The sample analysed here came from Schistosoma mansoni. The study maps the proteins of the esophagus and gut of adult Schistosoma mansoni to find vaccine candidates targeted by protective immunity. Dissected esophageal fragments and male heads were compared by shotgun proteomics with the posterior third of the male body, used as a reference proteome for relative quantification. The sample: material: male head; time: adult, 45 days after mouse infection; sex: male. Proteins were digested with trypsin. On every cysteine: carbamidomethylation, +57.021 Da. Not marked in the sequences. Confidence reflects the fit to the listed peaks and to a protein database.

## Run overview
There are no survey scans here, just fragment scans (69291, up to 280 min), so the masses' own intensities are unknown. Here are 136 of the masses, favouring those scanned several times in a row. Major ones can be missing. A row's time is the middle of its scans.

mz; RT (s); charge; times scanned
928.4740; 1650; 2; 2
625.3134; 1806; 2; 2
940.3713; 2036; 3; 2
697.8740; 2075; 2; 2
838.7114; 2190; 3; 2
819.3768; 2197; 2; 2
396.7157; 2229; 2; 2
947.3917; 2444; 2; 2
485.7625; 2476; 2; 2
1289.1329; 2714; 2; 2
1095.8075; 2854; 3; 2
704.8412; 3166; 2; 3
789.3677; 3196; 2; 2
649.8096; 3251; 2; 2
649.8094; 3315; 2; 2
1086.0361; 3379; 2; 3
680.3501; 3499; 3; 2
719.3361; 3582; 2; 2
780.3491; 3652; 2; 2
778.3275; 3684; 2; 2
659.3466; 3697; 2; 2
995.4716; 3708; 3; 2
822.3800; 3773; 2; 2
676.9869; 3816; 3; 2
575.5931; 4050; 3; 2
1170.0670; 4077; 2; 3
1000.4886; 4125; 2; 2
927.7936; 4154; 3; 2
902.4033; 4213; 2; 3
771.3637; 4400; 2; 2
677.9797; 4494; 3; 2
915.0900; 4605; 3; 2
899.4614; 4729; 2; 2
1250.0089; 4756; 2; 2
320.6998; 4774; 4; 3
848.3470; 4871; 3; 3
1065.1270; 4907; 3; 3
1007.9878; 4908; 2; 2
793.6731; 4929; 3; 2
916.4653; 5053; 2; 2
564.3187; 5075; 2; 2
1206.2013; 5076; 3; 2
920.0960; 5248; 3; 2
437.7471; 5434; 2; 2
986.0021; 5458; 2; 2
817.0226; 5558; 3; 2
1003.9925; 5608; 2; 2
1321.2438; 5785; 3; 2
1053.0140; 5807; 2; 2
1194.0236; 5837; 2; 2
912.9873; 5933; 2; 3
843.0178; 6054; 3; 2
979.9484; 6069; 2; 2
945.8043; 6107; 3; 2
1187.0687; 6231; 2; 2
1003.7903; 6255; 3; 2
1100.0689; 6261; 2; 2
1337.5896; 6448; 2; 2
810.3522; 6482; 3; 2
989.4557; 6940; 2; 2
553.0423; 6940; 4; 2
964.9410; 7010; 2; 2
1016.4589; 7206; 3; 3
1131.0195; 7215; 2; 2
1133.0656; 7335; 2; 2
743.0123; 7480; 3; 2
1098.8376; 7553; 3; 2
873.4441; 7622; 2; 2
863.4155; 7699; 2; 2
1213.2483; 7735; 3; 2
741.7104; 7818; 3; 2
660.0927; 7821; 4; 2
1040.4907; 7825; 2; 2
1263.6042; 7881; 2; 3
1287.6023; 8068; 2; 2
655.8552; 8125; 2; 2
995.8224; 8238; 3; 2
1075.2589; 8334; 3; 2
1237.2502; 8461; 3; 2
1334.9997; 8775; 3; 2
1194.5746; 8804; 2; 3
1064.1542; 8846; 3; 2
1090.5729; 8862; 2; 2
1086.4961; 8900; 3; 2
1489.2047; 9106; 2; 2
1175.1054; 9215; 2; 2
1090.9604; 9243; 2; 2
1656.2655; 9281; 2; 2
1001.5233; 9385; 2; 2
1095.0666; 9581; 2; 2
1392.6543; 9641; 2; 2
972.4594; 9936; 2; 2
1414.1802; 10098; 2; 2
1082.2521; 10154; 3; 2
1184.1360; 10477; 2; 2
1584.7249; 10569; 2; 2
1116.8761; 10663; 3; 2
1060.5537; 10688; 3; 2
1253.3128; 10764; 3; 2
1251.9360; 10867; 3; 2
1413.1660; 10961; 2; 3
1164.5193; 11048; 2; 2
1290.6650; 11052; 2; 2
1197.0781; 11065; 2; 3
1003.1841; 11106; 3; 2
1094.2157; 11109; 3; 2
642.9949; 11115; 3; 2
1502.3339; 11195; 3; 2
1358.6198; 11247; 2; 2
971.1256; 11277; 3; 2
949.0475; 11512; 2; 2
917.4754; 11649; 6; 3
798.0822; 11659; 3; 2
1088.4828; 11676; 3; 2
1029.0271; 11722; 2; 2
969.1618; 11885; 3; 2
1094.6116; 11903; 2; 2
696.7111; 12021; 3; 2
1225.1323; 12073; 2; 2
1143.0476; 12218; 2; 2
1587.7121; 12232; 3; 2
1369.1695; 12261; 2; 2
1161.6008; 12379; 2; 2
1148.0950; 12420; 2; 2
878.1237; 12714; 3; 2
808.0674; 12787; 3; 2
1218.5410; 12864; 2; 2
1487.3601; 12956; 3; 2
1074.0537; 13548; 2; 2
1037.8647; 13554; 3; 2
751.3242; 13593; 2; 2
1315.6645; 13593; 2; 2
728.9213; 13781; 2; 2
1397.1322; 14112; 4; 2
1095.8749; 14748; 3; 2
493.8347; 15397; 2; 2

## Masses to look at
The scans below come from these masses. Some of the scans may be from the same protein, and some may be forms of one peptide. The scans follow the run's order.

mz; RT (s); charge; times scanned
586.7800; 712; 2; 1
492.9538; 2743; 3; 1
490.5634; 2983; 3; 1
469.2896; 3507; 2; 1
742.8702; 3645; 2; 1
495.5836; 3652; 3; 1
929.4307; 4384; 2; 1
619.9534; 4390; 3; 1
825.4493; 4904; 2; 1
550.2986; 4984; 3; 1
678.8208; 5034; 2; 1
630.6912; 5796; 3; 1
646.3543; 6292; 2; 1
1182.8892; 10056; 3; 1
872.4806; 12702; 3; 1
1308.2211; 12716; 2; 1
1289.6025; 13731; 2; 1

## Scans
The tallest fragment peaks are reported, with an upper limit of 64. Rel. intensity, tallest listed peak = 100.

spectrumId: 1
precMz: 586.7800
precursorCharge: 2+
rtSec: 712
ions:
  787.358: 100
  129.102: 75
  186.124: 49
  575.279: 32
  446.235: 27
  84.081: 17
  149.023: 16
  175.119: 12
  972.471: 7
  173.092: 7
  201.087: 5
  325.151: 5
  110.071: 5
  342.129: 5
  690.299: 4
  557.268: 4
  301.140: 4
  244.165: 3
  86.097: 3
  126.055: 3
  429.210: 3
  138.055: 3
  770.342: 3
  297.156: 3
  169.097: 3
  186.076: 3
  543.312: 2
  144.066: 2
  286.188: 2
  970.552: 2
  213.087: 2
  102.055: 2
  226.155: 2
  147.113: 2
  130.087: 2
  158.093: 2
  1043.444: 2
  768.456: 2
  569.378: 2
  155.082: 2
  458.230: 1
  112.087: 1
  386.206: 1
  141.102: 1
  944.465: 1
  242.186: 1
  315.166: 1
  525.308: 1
Peak annotations: 84.081 imm K-NH3, 102.055 imm E, 112.087 imm R-NH3, 158.093 y1-NH3, 173.092 a2, 175.119 y1, 186.124 internal-GK, 201.087 b2, 213.087 internal-PD, 226.155 internal-KP, 297.156 internal-EGK-H2O, 315.166 internal-EGK, 342.129 internal-PDE, 386.206 b4, 429.210 y4-NH3, 446.235 y4, 458.230 y8²⁺, 557.268 y5-H2O, 575.279 y5, 690.299 y6, 787.358 y7, 972.471 y9
Candidates, best first:
1. AEGKPDEPSSR (confident, 99%)

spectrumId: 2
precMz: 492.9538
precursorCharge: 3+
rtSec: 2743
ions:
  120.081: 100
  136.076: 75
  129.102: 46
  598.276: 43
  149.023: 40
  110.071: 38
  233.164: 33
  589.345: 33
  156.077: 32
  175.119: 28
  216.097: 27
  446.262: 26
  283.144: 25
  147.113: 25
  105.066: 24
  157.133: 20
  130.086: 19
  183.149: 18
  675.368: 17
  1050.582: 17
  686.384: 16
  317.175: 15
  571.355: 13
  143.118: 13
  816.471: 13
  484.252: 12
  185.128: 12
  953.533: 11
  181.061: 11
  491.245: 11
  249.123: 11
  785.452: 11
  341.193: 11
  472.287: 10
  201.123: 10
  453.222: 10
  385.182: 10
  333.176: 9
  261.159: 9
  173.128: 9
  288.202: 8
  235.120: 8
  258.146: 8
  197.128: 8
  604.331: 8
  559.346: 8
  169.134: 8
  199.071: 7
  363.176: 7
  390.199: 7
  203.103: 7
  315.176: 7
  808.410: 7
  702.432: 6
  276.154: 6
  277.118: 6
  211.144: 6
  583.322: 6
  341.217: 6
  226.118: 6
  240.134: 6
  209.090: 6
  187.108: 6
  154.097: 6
Peak annotations: 110.071 imm H, 120.081 imm F, 157.133 a2, 175.119 y1, 185.128 b2, 589.345 y5, 702.432 y6, 816.471 y7, 953.533 y8, 1050.582 y9
Candidates, best first:
1. LANKPHNLPVFAR (confident, 99%)

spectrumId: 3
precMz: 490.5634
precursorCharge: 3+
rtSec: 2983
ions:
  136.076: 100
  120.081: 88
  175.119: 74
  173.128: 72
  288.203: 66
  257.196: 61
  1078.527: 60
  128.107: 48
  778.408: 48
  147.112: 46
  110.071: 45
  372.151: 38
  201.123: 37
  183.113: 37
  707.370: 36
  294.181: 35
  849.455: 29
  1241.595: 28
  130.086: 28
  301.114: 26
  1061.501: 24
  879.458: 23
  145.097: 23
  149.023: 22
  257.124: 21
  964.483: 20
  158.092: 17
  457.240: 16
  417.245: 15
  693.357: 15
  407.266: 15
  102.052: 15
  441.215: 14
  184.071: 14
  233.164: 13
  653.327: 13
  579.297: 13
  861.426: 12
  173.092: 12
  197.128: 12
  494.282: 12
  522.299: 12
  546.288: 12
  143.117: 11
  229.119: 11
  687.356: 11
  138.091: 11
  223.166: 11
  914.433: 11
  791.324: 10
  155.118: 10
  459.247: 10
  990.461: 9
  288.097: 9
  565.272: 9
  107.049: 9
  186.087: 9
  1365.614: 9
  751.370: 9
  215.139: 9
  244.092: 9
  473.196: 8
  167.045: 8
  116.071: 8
Peak annotations: 120.081 imm F, 136.076 imm Y, 158.092 y1-NH3, 175.119 y1, 288.203 y2, 417.245 y3, 546.288 y4, 693.357 y5, 849.455 y6, 964.483 y7, 1061.501 y8-NH3, 1078.527 y8, 1241.595 y9
Candidates, best first:
1. NNYNDRFEEIR (confident, 99%)
Another precursor seems to contribute: VTAGQDIFK (2+, m/z 489.77): 147.112 y1, 201.123 b2, 294.181 y2, 407.266 y3, 457.240 b5, 707.370 y6, 778.408 y7, 879.458 y8

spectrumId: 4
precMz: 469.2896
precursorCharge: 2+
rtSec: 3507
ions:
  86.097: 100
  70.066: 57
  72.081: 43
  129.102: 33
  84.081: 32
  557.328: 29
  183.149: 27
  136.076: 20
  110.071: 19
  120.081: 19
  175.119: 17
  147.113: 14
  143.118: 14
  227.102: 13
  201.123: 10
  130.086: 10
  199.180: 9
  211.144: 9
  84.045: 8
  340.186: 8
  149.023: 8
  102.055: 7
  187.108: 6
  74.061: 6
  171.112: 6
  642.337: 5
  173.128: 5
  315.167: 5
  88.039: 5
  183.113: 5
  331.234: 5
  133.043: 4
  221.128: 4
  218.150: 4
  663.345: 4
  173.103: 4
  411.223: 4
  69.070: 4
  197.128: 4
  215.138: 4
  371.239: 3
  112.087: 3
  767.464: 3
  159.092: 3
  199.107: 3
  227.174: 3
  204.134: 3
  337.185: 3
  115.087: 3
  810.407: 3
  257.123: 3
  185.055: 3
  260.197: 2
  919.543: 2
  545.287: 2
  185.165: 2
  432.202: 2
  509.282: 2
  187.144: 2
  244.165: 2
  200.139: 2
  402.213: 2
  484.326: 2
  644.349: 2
Peak annotations: 70.066 imm P, 72.081 imm V, 84.045 imm E-H2O, 84.081 imm K-NH3, 86.097 imm L/I, 102.055 imm E, 129.102 y1-H2O, 130.086 y1-NH3, 143.118 a2, 147.113 y1, 171.112 b2, 183.149 internal-PL-CO, 199.107 internal-PE-CO, 200.139 y2-H2O, 201.123 y2-NH3, 211.144 internal-PL, 218.150 y2, 227.102 internal-PE, 331.234 y3, 340.186 internal-LPE, 411.223 internal-PEIA, 557.328 y5, 767.464 y7
Candidates, best first:
1. VAPLPEIAK (confident, 99%)

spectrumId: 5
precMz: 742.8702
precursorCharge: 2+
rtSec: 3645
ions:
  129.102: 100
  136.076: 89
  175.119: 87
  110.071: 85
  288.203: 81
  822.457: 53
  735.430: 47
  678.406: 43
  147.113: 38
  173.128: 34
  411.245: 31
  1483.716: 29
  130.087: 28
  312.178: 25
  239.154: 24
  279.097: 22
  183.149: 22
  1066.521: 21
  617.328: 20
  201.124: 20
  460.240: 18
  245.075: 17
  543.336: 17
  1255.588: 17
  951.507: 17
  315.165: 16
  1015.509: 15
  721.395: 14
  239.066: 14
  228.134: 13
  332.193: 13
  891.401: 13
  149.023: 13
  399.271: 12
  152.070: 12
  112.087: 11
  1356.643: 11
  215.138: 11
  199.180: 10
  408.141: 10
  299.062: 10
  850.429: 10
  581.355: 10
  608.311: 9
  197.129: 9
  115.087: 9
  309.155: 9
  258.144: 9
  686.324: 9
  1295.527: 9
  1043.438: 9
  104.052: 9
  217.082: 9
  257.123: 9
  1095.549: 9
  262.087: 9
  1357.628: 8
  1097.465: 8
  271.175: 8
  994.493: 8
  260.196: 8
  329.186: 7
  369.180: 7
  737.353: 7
Peak annotations: 112.087 imm R-NH3, 175.119 y1, 271.175 y2-NH3, 288.203 y2, 721.395 y6, 1095.549 y9, 1255.588 y10, 1356.643 y11
Candidates, best first:
1. KTCTCLAFTNIR (confident, 99%)

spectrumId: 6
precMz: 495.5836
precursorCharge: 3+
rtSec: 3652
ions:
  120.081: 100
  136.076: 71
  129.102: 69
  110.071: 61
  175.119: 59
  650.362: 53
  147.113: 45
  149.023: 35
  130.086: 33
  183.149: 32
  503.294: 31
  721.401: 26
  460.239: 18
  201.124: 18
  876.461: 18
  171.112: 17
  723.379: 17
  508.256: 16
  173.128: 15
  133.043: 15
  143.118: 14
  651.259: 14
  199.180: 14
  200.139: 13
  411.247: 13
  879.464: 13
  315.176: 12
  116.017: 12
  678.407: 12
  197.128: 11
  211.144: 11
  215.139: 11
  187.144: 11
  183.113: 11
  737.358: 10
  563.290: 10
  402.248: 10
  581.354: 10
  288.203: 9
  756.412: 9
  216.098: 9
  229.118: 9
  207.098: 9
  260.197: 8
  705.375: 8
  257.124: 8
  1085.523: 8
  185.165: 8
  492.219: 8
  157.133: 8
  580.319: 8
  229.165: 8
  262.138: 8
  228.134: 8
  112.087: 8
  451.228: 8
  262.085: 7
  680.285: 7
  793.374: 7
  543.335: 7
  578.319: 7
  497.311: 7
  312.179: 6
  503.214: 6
Same neutral mass as scan 5, at another charge and at about the same time. Recurring here: scan 5's y1, y2 and y6.
Peak annotations: 112.087 imm R-NH3, 120.081 imm F, 133.043 imm C(cam), 175.119 y1, 288.203 y2, 402.248 y3, 503.294 y4, 650.362 y5, 651.259 b5, 721.401 y6
Candidates, best first:
1. KTCTCLAFTNIR (confident, 99%)

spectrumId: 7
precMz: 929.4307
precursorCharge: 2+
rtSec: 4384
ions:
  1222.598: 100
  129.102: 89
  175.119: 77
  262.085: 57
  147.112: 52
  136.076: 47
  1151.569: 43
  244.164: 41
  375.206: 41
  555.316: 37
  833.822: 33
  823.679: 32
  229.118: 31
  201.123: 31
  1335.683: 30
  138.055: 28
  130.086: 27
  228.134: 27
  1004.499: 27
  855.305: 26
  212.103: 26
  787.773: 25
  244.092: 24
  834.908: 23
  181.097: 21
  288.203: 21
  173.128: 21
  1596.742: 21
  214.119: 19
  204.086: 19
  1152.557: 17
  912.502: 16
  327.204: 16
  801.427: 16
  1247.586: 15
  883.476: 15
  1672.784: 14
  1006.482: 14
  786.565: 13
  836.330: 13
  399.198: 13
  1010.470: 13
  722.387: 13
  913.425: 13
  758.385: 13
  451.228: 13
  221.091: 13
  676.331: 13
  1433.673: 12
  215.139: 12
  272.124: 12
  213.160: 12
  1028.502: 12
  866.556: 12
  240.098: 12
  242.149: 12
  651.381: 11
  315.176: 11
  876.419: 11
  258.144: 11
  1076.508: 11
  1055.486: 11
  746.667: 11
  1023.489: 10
Peak annotations: 129.102 y1-H2O, 130.086 y1-NH3, 147.112 y1, 262.085 b2, 676.331 y5, 836.330 b7-H2O, 1004.499 y8, 1151.569 y9, 1222.598 y10, 1335.683 y11
Candidates, best first:
1. TCTCLAFTNIREEDK (confident, 99%)

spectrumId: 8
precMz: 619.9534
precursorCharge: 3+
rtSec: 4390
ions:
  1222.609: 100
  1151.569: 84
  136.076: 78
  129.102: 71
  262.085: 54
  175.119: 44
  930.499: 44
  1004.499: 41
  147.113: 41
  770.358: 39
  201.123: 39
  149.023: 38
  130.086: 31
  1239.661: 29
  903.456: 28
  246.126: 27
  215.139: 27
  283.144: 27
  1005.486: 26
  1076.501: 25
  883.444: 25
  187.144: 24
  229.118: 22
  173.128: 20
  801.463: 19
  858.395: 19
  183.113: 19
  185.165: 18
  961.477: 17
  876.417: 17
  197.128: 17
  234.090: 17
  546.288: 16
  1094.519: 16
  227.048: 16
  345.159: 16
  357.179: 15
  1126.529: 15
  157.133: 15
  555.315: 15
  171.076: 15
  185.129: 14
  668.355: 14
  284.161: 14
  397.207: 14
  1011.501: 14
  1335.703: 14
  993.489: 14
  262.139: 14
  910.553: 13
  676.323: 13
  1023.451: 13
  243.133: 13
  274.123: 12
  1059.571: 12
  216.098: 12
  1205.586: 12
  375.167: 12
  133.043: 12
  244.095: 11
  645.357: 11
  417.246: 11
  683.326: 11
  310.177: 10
Same neutral mass as scan 7, in a different charge state and at about the same time. Shared peaks include that scan's b2, y1, y5, y8, y9, y10 and y11.
Peak annotations: 129.102 y1-H2O, 130.086 y1-NH3, 133.043 imm C(cam), 147.113 y1, 234.090 a2, 262.085 b2, 262.139 y2, 345.159 internal-CLA, 375.167 internal-TCL, 668.355 y11²⁺, 676.323 y5, 903.456 y7, 1004.499 y8, 1151.569 y9, 1205.586 y10-NH3, 1222.609 y10, 1335.703 y11
Candidates, best first:
1. TCTCLAFTNIREEDK (confident, 99%)

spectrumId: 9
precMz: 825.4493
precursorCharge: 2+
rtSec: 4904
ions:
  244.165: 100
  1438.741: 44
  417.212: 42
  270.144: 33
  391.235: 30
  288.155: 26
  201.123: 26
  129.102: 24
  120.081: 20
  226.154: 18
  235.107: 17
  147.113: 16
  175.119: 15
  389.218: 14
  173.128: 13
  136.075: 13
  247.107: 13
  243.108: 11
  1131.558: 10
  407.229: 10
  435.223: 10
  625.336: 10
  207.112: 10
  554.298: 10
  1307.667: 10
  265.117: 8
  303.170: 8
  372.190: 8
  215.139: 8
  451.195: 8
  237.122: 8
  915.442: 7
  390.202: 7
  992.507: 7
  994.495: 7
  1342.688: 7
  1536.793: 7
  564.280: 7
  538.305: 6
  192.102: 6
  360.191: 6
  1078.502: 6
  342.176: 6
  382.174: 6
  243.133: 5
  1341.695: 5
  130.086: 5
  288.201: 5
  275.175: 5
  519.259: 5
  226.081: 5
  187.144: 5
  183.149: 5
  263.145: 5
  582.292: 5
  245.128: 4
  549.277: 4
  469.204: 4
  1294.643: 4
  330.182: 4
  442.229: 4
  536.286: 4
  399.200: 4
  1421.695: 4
Peak annotations: 120.081 imm F, 175.119 y1, 183.149 a2, 994.495 y8, 1131.558 y9, 1341.695 y11, 1342.688 y11 isotope, 1438.741 y12
Candidates, best first:
1. IPPPIHQFSQTLDR with an M+1 precursor (tentative, 60%)

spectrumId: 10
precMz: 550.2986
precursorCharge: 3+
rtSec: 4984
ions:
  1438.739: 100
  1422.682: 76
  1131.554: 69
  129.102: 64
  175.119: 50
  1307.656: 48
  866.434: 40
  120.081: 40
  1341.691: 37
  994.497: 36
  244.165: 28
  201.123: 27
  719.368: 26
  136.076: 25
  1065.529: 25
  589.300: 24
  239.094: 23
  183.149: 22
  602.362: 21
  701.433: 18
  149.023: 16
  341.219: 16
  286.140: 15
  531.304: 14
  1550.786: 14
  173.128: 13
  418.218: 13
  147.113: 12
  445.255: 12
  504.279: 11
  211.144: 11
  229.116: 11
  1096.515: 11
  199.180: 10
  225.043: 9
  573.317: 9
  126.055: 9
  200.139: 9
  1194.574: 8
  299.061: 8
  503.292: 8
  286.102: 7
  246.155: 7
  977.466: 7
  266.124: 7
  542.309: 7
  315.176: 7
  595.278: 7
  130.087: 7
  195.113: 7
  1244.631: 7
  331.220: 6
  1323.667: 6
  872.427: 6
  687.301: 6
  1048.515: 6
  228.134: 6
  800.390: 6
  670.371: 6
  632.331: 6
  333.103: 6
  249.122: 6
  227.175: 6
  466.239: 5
Peak annotations: 120.081 imm F, 175.119 y1, 183.149 a2, 195.113 internal-PP, 201.123 internal-LD-CO, 211.144 b2, 229.116 internal-LD, 266.124 internal-HQ, 445.255 internal-PPIH, 504.279 y4, 542.309 internal-PPPIH, 573.317 b10²⁺, 632.331 y5, 670.371 internal-PPPIHQ, 719.368 y6, 866.434 y7, 977.466 y8-NH3, 994.497 y8, 1131.554 y9, 1244.631 y10, 1323.667 y11-H2O, 1341.691 y11, 1438.739 y12
Candidates, best first:
1. IPPPIHQFSQTLDR (confident, 99%)
Another precursor seems to contribute: LGDIVVSAVAR (2+, m/z 550.33): 246.155 y2, 286.140 b3, 503.292 y5, 602.362 y6, 701.433 y7

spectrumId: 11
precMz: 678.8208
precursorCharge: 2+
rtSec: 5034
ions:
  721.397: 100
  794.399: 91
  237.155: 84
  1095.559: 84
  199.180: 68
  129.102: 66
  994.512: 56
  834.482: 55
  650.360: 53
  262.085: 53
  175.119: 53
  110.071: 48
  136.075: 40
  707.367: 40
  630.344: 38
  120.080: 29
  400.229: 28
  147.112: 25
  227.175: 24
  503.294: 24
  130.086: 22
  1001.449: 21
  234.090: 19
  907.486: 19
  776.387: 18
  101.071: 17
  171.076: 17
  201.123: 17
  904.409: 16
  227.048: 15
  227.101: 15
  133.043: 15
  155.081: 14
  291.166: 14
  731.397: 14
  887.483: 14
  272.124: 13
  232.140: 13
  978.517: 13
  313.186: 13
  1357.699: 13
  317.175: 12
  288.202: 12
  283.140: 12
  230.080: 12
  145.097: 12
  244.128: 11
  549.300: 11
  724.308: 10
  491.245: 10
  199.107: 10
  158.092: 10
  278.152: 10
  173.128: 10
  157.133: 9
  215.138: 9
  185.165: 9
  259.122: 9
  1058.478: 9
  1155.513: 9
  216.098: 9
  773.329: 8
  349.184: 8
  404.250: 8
Against scan 5, the neutral mass is about 128.10 Da lighter. Recurring here: that scan's y1, y2, y6 and y9.
Peak annotations: 120.080 imm F, 133.043 imm C(cam), 158.092 y1-NH3, 175.119 y1, 234.090 a2, 262.085 b2, 288.202 y2, 503.294 y4, 650.360 y5, 721.397 y6, 834.482 y7, 994.512 y8, 1095.559 y9
Candidates, best first:
1. TCTCLAFTNIR (confident, 99%)
Another precursor seems to contribute: LISGVGVTPEISGK (2+, m/z 678.89): 147.112 y1, 227.175 b2, 291.166 y3, 404.250 y4, 630.344 y6, 731.397 y7, 887.483 y9

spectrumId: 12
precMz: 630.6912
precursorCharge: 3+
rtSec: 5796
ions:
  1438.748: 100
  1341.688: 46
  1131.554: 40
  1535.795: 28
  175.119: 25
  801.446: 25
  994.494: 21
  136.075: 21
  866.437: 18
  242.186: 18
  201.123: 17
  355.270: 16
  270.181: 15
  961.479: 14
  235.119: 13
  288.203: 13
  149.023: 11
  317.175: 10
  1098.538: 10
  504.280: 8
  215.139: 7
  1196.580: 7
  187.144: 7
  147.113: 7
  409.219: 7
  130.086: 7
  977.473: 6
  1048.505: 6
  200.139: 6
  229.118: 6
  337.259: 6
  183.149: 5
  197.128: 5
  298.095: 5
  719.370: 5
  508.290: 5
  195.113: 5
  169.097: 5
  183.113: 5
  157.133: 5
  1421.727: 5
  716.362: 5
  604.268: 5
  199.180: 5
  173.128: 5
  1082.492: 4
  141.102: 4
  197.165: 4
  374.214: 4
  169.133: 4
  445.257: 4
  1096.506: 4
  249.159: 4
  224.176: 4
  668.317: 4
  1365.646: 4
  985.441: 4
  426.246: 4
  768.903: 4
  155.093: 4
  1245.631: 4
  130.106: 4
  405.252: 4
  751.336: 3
Compared with scan 10, the neutral mass is about 241.18 Da heavier. The peaks in common include that scan's y1, y4, y6, y7, y8, y9, y11 and y12.
Peak annotations: 169.133 b3-H2O²⁺, 175.119 y1, 187.144 internal-TL-CO, 195.113 internal-PP, 197.128 internal-TL-H2O, 201.123 internal-LD-CO, 215.139 internal-TL, 224.176 b2-H2O, 229.118 internal-LD, 242.186 b2, 337.259 b3-H2O, 355.270 b3, 405.252 internal-IPPP, 445.257 internal-PPIH, 504.280 y4, 719.370 y6, 866.437 y7, 977.473 y8-NH3, 994.494 y8, 1131.554 y9, 1341.688 y11, 1421.727 y12-NH3, 1438.748 y12, 1535.795 y13
Candidates, best first:
1. LKIPPPIHQFSQTLDR (confident, 99%)

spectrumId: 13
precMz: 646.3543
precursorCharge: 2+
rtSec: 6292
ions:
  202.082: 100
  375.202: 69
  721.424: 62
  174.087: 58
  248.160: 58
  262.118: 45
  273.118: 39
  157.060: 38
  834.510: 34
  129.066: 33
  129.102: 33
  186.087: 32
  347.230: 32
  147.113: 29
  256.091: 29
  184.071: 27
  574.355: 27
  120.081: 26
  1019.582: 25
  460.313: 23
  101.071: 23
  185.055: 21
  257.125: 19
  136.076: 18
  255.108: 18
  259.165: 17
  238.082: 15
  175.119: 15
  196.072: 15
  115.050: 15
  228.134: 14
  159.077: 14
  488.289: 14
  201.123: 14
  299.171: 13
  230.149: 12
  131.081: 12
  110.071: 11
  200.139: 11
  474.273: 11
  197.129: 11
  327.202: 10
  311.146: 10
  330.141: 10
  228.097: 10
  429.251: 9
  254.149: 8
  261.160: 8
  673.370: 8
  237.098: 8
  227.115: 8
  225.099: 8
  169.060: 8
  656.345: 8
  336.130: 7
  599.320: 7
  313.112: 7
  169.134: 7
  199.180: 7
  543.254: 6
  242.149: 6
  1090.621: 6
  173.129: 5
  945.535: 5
Peak annotations: 101.071 imm Q, 120.081 imm F, 129.066 internal-AG, 129.102 y1-H2O, 131.081 internal-SA-CO, 147.113 y1, 159.077 internal-SA, 173.129 internal-VT-CO, 174.087 a2, 184.071 b2-H2O, 185.055 b2-NH3, 186.087 internal-GQ, 200.139 internal-NL-CO, 201.123 internal-VT, 202.082 b2, 228.134 internal-NL, 230.149 y2-H2O, 242.149 internal-QI, 248.160 y2, 255.108 b3-H2O, 256.091 b3-NH3, 257.125 internal-AGQ, 261.160 internal-IF, 262.118 internal-FN, 273.118 b3, 299.171 internal-GQI, 313.112 b4-NH3, 327.202 internal-NLV, 330.141 b4, 347.230 y3, 375.202 internal-IFN, 460.313 y4, 474.273 internal-FNLV, 488.289 internal-IFNL, 574.355 y5, 721.424 y6, 834.510 y7, 945.535 y8-NH3, 1019.582 y9, 1090.621 y10
Candidates, best first:
1. NSAGQIFNLVTK (confident, 99%)

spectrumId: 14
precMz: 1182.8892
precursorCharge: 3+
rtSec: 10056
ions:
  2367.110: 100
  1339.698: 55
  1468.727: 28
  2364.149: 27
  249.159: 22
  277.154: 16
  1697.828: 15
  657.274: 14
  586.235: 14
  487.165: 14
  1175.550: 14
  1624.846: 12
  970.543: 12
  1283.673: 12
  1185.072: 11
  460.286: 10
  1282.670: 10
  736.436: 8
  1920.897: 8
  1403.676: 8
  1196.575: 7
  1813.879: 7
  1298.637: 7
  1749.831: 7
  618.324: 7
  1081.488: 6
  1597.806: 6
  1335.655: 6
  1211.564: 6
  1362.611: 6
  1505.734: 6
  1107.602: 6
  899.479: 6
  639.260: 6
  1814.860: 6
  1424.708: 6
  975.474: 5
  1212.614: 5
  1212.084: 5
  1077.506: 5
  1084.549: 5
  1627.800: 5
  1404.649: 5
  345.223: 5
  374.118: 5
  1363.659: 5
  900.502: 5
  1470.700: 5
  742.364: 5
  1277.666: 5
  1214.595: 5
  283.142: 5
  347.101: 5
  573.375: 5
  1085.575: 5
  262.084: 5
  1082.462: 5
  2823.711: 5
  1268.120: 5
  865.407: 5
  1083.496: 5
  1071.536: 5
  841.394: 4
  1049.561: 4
Peak annotations: nothing assigned
Candidates, best first: not identified

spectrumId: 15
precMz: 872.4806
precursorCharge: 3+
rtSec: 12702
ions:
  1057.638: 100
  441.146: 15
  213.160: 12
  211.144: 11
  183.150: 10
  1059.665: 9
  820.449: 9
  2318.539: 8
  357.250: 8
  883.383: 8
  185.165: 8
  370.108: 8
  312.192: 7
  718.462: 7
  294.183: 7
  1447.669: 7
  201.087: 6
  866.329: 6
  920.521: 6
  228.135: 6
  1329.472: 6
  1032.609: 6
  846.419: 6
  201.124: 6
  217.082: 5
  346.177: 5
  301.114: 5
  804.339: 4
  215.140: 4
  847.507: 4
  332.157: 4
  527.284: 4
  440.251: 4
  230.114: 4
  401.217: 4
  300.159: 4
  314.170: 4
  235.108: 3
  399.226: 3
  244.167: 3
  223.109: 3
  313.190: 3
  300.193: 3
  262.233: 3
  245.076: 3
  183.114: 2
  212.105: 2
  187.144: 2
Peak annotations: 201.087 b2, 294.183 internal-PIT-H2O, 312.192 internal-PIT, 314.170 b3, 440.251 internal-PITQ, 718.462 y6, 847.507 y7, 1057.638 y9
Candidates, best first:
1. AELATDEYLPITQLPLEGFILLR (tentative, 60%)

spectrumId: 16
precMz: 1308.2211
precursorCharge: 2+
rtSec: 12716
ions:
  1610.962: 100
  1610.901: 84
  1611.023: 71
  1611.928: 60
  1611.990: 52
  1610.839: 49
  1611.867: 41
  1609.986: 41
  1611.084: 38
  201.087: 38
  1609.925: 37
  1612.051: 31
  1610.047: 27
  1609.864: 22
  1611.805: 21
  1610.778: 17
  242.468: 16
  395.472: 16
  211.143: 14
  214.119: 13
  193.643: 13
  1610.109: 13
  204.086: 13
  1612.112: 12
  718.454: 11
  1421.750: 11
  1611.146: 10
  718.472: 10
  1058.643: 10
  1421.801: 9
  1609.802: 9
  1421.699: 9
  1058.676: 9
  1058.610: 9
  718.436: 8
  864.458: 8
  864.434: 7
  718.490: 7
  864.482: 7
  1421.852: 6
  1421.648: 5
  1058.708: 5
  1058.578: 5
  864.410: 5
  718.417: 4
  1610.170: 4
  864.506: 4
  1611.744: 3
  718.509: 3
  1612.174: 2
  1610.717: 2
Peak annotations: 201.087 b2, 718.454 y6, 1609.986 y14
Candidates, best first:
1. AELATDEYLPITQLPLEGFILLR (tentative, 60%)

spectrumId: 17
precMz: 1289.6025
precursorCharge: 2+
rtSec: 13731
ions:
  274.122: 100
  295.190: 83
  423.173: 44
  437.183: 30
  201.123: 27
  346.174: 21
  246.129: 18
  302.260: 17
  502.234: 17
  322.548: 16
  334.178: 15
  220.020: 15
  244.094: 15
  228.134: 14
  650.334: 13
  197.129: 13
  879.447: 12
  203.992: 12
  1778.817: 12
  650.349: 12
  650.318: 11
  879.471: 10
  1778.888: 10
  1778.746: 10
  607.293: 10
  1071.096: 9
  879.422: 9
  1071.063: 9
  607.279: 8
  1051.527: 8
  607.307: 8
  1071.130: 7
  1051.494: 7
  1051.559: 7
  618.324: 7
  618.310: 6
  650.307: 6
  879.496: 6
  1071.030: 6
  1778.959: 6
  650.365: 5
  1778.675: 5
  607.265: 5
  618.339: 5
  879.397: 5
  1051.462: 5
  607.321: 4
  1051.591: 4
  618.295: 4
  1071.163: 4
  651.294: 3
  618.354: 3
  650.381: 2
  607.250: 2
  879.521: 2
Peak annotations: nothing assigned
Candidates, best first: unassigned

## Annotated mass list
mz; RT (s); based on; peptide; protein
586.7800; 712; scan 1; AEGKPDEPSSR; 60S ribosomal protein L7a (A0A3Q0KV34)
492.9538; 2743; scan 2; LANKPHNLPVFAR; Guanine nucleotide exchange factor mss4,putative (G4LUP9)
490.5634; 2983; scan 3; NNYNDRFEEIR; 60S ribosomal protein L7a (A0A3Q0KV34)
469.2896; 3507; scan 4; VAPLPEIAK; 60S ribosomal protein L7a (A0A3Q0KV34)
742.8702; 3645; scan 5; KTCTCLAFTNIR; 60S ribosomal protein L7a (A0A3Q0KV34)
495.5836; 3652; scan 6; KTCTCLAFTNIR; 60S ribosomal protein L7a (A0A3Q0KV34)
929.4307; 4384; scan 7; TCTCLAFTNIREEDK; 60S ribosomal protein L7a (A0A3Q0KV34)
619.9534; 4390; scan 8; TCTCLAFTNIREEDK; 60S ribosomal protein L7a (A0A3Q0KV34)
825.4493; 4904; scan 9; IPPPIHQFSQTLDR with an M+1 precursor (uncertain); 60S ribosomal protein L7a (A0A3Q0KV34), if the peptide is right
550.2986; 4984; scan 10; IPPPIHQFSQTLDR; 60S ribosomal protein L7a (A0A3Q0KV34)
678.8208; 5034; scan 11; TCTCLAFTNIR; 60S ribosomal protein L7a (A0A3Q0KV34)
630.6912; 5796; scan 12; LKIPPPIHQFSQTLDR; 60S ribosomal protein L7a (A0A3Q0KV34)
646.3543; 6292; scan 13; NSAGQIFNLVTK; 60S ribosomal protein L7a (A0A3Q0KV34)
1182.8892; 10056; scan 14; unknown; -
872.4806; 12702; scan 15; AELATDEYLPITQLPLEGFILLR (uncertain); 26S proteasome non-ATPase regulatory subunit 2 (A0A3Q0KB89), if the peptide is right
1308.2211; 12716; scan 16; AELATDEYLPITQLPLEGFILLR (uncertain); 26S proteasome non-ATPase regulatory subunit 2 (A0A3Q0KB89), if the peptide is right
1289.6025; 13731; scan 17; unknown; -

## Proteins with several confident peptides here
- Scans 1, 3, 4, 5, 6, 7, 8, 10, 11, 12 and 13: 9 peptides of 60S ribosomal protein L7a (A0A3Q0KV34). These scans cover residues 35-43, 99-126, 147-157, 222-237 and 249-259 of its 291 residues. Scan 9 may belong here too.